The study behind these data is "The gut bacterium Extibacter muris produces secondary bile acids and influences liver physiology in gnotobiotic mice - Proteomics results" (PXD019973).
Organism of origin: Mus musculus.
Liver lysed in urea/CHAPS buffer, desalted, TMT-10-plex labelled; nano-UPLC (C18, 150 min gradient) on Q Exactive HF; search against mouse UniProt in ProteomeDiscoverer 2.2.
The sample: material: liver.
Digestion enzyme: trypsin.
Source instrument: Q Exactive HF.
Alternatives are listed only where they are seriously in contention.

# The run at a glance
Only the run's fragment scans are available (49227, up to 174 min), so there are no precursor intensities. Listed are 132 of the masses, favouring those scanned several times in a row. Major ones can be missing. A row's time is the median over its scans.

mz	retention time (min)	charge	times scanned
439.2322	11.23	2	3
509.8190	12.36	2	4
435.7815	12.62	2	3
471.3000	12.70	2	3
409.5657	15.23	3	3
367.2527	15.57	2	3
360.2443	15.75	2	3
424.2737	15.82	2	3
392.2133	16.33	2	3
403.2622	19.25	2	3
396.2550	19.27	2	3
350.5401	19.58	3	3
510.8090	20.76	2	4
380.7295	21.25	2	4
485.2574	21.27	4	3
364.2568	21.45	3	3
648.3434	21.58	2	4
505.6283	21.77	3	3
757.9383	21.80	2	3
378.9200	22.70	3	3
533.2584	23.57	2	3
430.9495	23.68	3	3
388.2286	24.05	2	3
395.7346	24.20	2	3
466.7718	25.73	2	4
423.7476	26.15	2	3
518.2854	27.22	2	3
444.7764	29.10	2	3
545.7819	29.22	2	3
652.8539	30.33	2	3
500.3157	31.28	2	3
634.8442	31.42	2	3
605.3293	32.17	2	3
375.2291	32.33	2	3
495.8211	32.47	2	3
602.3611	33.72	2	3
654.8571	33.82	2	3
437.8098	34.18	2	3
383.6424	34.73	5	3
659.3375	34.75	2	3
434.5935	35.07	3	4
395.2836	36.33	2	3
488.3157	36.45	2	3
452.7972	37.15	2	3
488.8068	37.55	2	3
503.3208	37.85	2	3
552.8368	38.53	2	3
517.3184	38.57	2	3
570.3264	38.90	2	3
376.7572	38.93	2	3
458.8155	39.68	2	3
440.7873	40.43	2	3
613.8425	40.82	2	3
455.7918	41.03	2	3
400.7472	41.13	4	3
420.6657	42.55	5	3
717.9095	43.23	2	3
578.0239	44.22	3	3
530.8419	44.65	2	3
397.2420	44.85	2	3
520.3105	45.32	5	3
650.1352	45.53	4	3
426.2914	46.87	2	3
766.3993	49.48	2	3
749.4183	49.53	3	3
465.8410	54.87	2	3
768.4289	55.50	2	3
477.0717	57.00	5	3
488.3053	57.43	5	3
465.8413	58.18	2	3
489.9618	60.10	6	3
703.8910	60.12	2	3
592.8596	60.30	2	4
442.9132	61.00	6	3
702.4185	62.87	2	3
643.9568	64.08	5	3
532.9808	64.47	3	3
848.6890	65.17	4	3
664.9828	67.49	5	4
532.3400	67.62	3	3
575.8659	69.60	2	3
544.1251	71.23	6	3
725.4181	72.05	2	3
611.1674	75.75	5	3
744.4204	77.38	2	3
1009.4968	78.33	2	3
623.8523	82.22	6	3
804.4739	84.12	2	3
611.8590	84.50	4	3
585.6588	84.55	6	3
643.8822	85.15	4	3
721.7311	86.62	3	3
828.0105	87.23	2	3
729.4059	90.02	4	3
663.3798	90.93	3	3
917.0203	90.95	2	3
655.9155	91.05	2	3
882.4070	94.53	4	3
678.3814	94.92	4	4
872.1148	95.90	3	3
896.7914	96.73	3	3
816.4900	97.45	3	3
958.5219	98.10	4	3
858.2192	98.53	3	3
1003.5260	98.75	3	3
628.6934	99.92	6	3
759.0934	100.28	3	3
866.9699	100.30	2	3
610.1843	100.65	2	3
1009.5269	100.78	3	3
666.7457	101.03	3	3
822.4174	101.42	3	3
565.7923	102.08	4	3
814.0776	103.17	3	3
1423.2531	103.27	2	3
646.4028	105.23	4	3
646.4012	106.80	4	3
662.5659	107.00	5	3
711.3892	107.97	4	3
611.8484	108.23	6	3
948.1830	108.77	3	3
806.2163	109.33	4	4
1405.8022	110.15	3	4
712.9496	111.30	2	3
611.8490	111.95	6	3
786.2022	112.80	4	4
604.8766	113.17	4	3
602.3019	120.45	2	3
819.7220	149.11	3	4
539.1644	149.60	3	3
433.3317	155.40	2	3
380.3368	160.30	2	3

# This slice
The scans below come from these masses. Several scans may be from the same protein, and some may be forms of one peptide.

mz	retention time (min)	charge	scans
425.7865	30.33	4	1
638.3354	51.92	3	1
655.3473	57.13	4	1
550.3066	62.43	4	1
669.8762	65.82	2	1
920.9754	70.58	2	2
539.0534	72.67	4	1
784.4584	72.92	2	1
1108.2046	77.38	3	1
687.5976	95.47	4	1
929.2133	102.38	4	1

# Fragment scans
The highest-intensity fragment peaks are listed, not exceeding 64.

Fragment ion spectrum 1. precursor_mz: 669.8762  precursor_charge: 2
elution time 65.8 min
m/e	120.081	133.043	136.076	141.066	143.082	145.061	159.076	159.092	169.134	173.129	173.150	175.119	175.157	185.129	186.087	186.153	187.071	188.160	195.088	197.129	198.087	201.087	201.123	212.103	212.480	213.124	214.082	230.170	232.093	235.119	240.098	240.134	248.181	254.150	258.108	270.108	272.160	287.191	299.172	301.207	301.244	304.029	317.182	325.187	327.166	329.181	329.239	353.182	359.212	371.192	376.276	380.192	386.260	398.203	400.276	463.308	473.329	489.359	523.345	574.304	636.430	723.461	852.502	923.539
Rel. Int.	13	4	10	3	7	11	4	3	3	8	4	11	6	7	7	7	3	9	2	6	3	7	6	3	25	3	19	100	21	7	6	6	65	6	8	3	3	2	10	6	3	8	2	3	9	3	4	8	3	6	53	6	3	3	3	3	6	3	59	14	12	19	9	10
Matches: {"SGSLAAESIFK[+229.1629]": "almost certain"}
Source protein: Electron transfer flavoprotein-ubiquinone oxidoreductase, mitochondrial (Etfdh, Q921G7)
Fragment matches:
y1 376.28
y2 523.35
y3 636.43
y4 723.46
y5 852.50
y6 923.54
b2 145.06
b3 232.09
b3-H2O 214.08
b4-H2O 327.17
b5-H2O 398.20
internal-SLA-H2O 254.15
internal-SLA 272.16
internal-GSLA 329.18
imm F 120.08
intact tag 230.17

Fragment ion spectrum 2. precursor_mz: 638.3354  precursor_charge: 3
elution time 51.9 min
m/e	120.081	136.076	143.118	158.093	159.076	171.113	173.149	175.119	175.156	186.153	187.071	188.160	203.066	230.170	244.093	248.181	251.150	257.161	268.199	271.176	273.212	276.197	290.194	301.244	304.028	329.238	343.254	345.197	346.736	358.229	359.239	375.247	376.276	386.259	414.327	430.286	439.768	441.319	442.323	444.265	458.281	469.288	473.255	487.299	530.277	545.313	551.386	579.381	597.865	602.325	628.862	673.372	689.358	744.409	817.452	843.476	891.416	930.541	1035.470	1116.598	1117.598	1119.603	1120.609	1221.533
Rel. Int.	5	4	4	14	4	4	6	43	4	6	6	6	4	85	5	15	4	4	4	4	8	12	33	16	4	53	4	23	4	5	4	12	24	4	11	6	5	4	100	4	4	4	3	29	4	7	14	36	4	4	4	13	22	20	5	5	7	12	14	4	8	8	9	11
Matches: {"[+229.1629]-VIHLGEGSSDSDQAIR": "almost certain"}
Source protein: Protein FAM234A (Fam234a, Q8C0Z1)
Fragment matches:
y1 175.12
y3 359.24
y4 487.30
y5 602.33
y6 689.36
y8 891.42
y10 1035.47
y12 1221.53
b1 329.24
b2 442.32
b3 579.38
b3++ 290.19
b4++ 346.74
b5++ 375.25
b6++ 439.77
y1-NH3 158.09
y2-NH3 271.18
y4-H2O 469.29
a1 301.24
a2 414.33
a3 551.39
internal-LG-CO 143.12
internal-GE-CO 159.08
internal-LG 171.11
internal-GE 187.07
internal-SD 203.07
internal-DQ 244.09
internal-IH 251.15
intact tag 230.17

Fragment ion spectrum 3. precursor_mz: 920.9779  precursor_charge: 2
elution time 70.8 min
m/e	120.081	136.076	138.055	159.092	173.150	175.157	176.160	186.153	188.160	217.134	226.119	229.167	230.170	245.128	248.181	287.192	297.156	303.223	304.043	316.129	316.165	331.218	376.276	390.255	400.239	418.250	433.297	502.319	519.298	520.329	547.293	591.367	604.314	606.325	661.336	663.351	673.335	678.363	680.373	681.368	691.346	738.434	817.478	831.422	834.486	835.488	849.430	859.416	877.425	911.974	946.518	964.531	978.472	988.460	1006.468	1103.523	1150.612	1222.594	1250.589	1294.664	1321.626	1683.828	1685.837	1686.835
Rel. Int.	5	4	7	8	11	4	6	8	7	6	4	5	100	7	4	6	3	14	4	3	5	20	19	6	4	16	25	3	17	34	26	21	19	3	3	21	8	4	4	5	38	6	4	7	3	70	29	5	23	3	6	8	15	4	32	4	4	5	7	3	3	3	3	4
Matches: {"[+229.1629]-TSEGSWEPFASGK[+229.1629]": "almost certain"}
Source protein: Transthyretin (Ttr, P07309)
Fragment matches:
y1 376.28
y2 433.30
y3 520.33
y4 591.37
y5 738.43
y6 835.49
y7 964.53
y8 1150.61
y10 1294.66
b1 331.22
b2 418.25
b3 547.29
b4 604.31
b5 691.35
b6 877.43
b7 1006.47
b8 1103.52
b9 1250.59
b10 1321.63
y3-H2O 502.32
y6-H2O 817.48
y7-H2O 946.52
b2-H2O 400.24
b5-H2O 673.34
b6-H2O 859.42
b7-H2O 988.46
a1 303.22
a2 390.26
a3 519.30
a5 663.35
a6 849.43
a7 978.47
a9 1222.59
parent-H2O++ 911.97
internal-PF-CO 217.13
internal-PF 245.13
internal-WE 316.13
internal-PFA 316.17
imm F 120.08
imm W 159.09
intact tag 230.17

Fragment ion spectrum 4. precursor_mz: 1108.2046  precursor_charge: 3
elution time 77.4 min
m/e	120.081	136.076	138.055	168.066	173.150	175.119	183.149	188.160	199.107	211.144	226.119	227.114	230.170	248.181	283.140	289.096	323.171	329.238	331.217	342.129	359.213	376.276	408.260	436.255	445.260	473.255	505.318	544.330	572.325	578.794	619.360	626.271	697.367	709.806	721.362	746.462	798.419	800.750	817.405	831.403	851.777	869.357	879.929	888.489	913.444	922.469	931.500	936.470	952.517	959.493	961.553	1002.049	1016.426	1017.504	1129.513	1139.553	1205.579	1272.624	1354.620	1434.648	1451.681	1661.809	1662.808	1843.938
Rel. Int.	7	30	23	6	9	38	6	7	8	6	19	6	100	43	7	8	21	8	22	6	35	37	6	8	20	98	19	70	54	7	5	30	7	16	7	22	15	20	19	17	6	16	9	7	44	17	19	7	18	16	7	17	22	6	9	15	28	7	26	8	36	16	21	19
Matches: {"[+229.1629]-ENVPEDSRPSTGYPLPPQIFNEC[+57.0215]QYR": "almost certain"}
Source protein: Adapter Sh3bgrl (Sh3bgrl, Q9JJU8)
Fragment matches:
y1 175.12
y4 626.27
y6 869.36
y7 1016.43
y8 1129.51
y10 1354.62
y11 1451.68
y20++ 1205.58
b1 359.21
b2 473.26
b3 572.33
b5 798.42
b6 913.44
b8++ 578.79
b11++ 721.36
b13 1661.81
b13++ 831.40
b14++ 879.93
b15++ 936.47
y11-NH3 1434.65
b8-NH3 1139.55
a1 331.22
a2 445.26
a3 544.33
internal-PL-CO 183.15
internal-PL 211.14
internal-PQ 226.12
internal-C[+57.0215]Q 289.10
internal-PPQ 323.17
internal-PED 342.13
internal-LPPQ 436.26
internal-PPQIFN 697.37
imm F 120.08
imm Y 136.08
intact tag 230.17
b13 M+1 1662.81

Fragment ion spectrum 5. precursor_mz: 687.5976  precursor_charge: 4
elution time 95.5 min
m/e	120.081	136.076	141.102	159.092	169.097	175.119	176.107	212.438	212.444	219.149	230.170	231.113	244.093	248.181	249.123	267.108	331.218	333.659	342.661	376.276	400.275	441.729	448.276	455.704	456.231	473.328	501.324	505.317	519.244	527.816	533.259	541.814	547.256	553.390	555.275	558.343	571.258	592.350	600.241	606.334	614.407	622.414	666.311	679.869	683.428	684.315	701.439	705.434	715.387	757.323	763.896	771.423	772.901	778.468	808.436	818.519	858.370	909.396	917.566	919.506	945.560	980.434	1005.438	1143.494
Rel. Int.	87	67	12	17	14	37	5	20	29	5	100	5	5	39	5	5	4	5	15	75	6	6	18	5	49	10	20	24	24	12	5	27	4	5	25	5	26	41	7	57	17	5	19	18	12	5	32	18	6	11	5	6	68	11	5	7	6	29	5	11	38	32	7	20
Matches: {"[+229.1629]-TLGISPFHEFADVVFTAN[+0.9840]DSGHR": "almost certain"}
Source protein: Transthyretin (Ttr, P07309)
Fragment matches:
y1 175.12
y4 456.23
y5 571.26
y7 757.32
y8 858.37
y9 1005.44
b1 331.22
b3 501.32
b4 614.41
b5 701.44
b7 945.56
b8++ 541.81
b9++ 606.33
b10++ 679.87
b11++ 715.39
b12++ 772.90
b5-H2O 683.43
b12-H2O++ 763.90
a3 473.33
a7 917.57
internal-FT-H2O 231.11
internal-FT 249.12
internal-HE 267.11
imm F 120.08
intact tag 230.17

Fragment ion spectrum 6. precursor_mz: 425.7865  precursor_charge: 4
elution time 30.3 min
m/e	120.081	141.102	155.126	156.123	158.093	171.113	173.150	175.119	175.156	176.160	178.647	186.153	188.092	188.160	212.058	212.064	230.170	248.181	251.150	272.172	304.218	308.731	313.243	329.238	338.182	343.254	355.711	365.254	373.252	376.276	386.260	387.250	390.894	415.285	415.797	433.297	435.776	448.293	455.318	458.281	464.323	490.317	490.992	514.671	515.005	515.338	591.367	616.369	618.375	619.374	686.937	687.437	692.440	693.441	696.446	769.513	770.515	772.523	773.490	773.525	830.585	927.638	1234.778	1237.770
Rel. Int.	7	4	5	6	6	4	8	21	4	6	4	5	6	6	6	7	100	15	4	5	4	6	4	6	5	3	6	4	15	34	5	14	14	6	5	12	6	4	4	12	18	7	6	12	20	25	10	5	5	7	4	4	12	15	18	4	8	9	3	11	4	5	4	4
Matches: {"[+229.1629]-GK[+229.1629]EPPK[+229.1629]K[+229.1629]": "highly likely"}
Source protein: Heterogeneous nuclear ribonucleoprotein D-like (Hnrnpdl, Q9Z130)
Fragment matches:
y1 376.28
y3 830.59
y3++ 415.80
y4 927.64
y4++ 464.32
b3 773.49
b3++ 387.25
b4++ 435.78
intact tag 230.17

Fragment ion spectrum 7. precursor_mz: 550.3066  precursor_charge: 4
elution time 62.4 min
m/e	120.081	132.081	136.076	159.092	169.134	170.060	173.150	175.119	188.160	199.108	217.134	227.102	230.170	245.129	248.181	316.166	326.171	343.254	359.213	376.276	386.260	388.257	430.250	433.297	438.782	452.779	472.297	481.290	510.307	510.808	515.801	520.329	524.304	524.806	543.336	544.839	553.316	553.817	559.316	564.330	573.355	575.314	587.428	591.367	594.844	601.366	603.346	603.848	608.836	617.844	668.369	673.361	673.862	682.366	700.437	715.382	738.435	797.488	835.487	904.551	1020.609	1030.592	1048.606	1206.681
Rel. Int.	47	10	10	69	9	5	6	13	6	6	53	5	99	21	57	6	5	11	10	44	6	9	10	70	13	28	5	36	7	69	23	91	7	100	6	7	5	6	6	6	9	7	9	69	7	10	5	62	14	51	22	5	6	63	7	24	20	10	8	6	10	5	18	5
Against scan 3, this peptide measures about 357.26 Da heavier. Shared peaks include that scan's y1, y2, y3, y4, y5 and y6. Moved by the same mass: scan 3's b3 to 904.55 (b4 here), b5 to 1048.61 (b6 here).
Matches: {"[+229.1629]-K[+229.1629]TSEGSWEPFASGK[+229.1629]": "almost certain"}
Source protein: Transthyretin (Ttr, P07309)
Fragment matches:
y1 376.28
y2 433.30
y3 520.33
y4 591.37
y5 738.44
y6 835.49
b1 587.43
b3++ 388.26
b4 904.55
b4++ 452.78
b5++ 481.29
b6 1048.61
b6++ 524.81
b7++ 617.84
b8++ 682.37
y4-H2O 573.36
b6-H2O 1030.59
b6-H2O++ 515.80
b7-H2O++ 608.84
b8-H2O++ 673.36
a6 1020.61
internal-EP-CO 199.11
internal-PF-CO 217.13
internal-EP 227.10
internal-PF 245.13
internal-PFA 316.17
imm F 120.08
imm W 159.09
intact tag 230.17
b8-H2O++ M+1 673.86

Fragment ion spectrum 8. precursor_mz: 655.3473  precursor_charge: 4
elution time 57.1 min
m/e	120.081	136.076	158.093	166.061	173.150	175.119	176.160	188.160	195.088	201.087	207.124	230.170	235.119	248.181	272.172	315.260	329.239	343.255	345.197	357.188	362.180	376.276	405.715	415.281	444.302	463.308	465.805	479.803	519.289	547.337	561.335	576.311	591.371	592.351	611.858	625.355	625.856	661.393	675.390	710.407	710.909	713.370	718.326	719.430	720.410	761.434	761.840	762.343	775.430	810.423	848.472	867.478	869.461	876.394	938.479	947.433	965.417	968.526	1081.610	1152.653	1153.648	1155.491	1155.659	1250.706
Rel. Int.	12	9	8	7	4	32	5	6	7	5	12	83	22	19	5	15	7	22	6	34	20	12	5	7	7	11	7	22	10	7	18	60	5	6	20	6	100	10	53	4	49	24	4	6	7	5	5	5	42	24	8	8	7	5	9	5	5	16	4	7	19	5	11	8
Matches: {"[+229.1629]-IK[+229.1629]EEYEVAEMGAPHGSASVR": "almost certain"}
Source protein: Interferon-induced transmembrane protein 3 (Ifitm3, Q9CQW9)
Fragment matches:
y1 175.12
y5 519.29
y6 576.31
y7 713.37
y7++ 357.19
y8 810.42
y8++ 405.72
y10 938.48
b1 343.26
b3++ 415.28
b4++ 479.80
b5++ 561.34
b6 1250.71
b6++ 625.86
b7++ 675.39
b8++ 710.91
b9++ 775.43
b11++ 869.46
y1-NH3 158.09
a1 315.26
internal-HG 195.09
internal-AE 201.09
internal-PH-CO 207.12
internal-PH 235.12
imm Y 136.08
intact tag 230.17

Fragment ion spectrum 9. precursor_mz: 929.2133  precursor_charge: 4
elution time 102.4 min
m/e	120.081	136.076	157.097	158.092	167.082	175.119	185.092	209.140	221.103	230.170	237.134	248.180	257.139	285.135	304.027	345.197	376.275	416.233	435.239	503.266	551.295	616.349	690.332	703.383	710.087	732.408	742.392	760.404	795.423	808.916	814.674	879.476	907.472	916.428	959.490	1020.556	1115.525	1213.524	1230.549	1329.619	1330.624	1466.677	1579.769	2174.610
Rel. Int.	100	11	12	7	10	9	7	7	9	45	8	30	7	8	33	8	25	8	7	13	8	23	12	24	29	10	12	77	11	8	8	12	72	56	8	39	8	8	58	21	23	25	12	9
Matches: {"[+229.1629]-DASLSGFLPSFQHFATQAIHVGQEPEQWNSR": "almost certain"}
Source protein: Cystathionine gamma-lyase (Cth, Q8VCN5)
Fragment matches:
y1 175.12
y5 690.33
y7 916.43
y10 1230.55
y11 1329.62
y12 1466.68
y13 1579.77
b1 345.20
b2 416.23
b3 503.27
b4 616.35
b5 703.38
b6 760.40
b7 907.47
b8 1020.56
b13++ 808.92
y1-NH3 158.09
y10-NH3 1213.52
b6-H2O 742.39
b16-H2O++ 959.49
a6 732.41
a7 879.48
internal-VG 157.10
internal-PS-H2O 167.08
internal-PS 185.09
internal-HV-CO 209.14
internal-HV 237.13
internal-HF-CO 257.14
internal-HF 285.14
imm F 120.08
intact tag 230.17
y11 M+1 1330.62

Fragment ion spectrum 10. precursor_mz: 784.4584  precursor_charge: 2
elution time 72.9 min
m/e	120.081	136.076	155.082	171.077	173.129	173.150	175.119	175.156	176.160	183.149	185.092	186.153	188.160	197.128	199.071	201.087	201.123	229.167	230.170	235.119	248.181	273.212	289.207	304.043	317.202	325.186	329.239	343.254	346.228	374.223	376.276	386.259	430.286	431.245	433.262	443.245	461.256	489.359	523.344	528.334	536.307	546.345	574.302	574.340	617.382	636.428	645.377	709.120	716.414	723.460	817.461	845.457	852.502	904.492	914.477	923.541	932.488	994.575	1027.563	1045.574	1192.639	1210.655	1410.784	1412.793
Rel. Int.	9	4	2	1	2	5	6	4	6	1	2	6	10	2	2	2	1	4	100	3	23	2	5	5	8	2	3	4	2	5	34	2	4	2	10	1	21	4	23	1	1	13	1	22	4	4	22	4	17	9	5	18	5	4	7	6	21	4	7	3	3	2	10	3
Against scan 1, the neutral mass is about 229.16 Da heavier. The peaks in common include scan 1's y1, y2, y3, y4, y5 and y6. Moved by the same mass: that scan's b2 to 374.22, b3 to 461.26.
Matches: {"[+229.1629]-SGSLAAESIFK[+229.1629]": "almost certain"}
Source protein: Electron transfer flavoprotein-ubiquinone oxidoreductase, mitochondrial (Etfdh, Q921G7)
Fragment matches:
y1 376.28
y2 523.34
y3 636.43
y4 723.46
y5 852.50
y6 923.54
y7 994.58
b1 317.20
b2 374.22
b3 461.26
b4 574.34
b5 645.38
b6 716.41
b7 845.46
b8 932.49
b9 1045.57
b10 1192.64
b3-H2O 443.25
b8-H2O 914.48
b9-H2O 1027.56
a1 289.21
a2 346.23
a3 433.26
a4 546.35
a5 617.38
a7 817.46
a8 904.49
internal-SL-CO 173.13
internal-AE 201.09
internal-SL 201.12
imm F 120.08
intact tag 230.17

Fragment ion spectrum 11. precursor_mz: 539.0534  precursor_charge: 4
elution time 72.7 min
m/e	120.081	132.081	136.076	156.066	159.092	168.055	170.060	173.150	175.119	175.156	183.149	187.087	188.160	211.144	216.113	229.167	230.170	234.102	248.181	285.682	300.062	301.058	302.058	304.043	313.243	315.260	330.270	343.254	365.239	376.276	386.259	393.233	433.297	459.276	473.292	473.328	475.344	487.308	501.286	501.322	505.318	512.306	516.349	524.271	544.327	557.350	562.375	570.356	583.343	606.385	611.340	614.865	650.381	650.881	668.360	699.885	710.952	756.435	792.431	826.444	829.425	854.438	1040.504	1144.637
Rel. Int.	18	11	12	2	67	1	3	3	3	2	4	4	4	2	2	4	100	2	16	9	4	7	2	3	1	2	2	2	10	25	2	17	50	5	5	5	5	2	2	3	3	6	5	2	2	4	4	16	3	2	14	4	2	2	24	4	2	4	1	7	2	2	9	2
Matches: {"[+229.1629]-YFAGWADK[+229.1629]WHGK[+229.1629]": "almost certain"}
Source protein: Aldehyde dehydrogenase X, mitochondrial (Aldh1b1, Q9CZS1)
Fragment matches:
y1 376.28
y2 433.30
y3 570.36
y3++ 285.68
y4 756.44
y5++ 557.35
y6++ 614.87
y7++ 650.38
b1 393.23
b3 611.34
b4 668.36
b5 854.44
b7 1040.50
b9++ 792.43
a1 365.24
a2 512.31
a3 583.34
a5 826.44
internal-DK[+229.1629] 473.29
internal-ADK[+229.1629] 544.33
imm F 120.08
imm Y 136.08
imm W 159.09
intact tag 230.17
y7++ M+1 650.88

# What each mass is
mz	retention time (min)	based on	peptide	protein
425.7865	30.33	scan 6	[+229.1629]-GK[+229.1629]EPPK[+229.1629]K[+229.1629]	Hnrnpdl
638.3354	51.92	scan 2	[+229.1629]-VIHLGEGSSDSDQAIR	Fam234a
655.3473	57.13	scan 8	[+229.1629]-IK[+229.1629]EEYEVAEMGAPHGSASVR	Ifitm3
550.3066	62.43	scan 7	[+229.1629]-K[+229.1629]TSEGSWEPFASGK[+229.1629]	Ttr
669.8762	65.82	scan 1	SGSLAAESIFK[+229.1629]	Etfdh
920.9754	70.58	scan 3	[+229.1629]-TSEGSWEPFASGK[+229.1629]	Ttr
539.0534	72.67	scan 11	[+229.1629]-YFAGWADK[+229.1629]WHGK[+229.1629]	Aldh1b1
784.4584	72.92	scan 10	[+229.1629]-SGSLAAESIFK[+229.1629]	Etfdh
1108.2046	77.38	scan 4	[+229.1629]-ENVPEDSRPSTGYPLPPQIFNEC[+57.0215]QYR	Sh3bgrl
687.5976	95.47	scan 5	[+229.1629]-TLGISPFHEFADVVFTAN[+0.9840]DSGHR	Ttr
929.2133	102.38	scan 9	[+229.1629]-DASLSGFLPSFQHFATQAIHVGQEPEQWNSR	Cth

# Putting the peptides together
- Scans 3, 5 and 7: 3 peptides of Transthyretin (Ttr, P07309). These scans cover residues 55-68 and 101-123 of its 147 residues.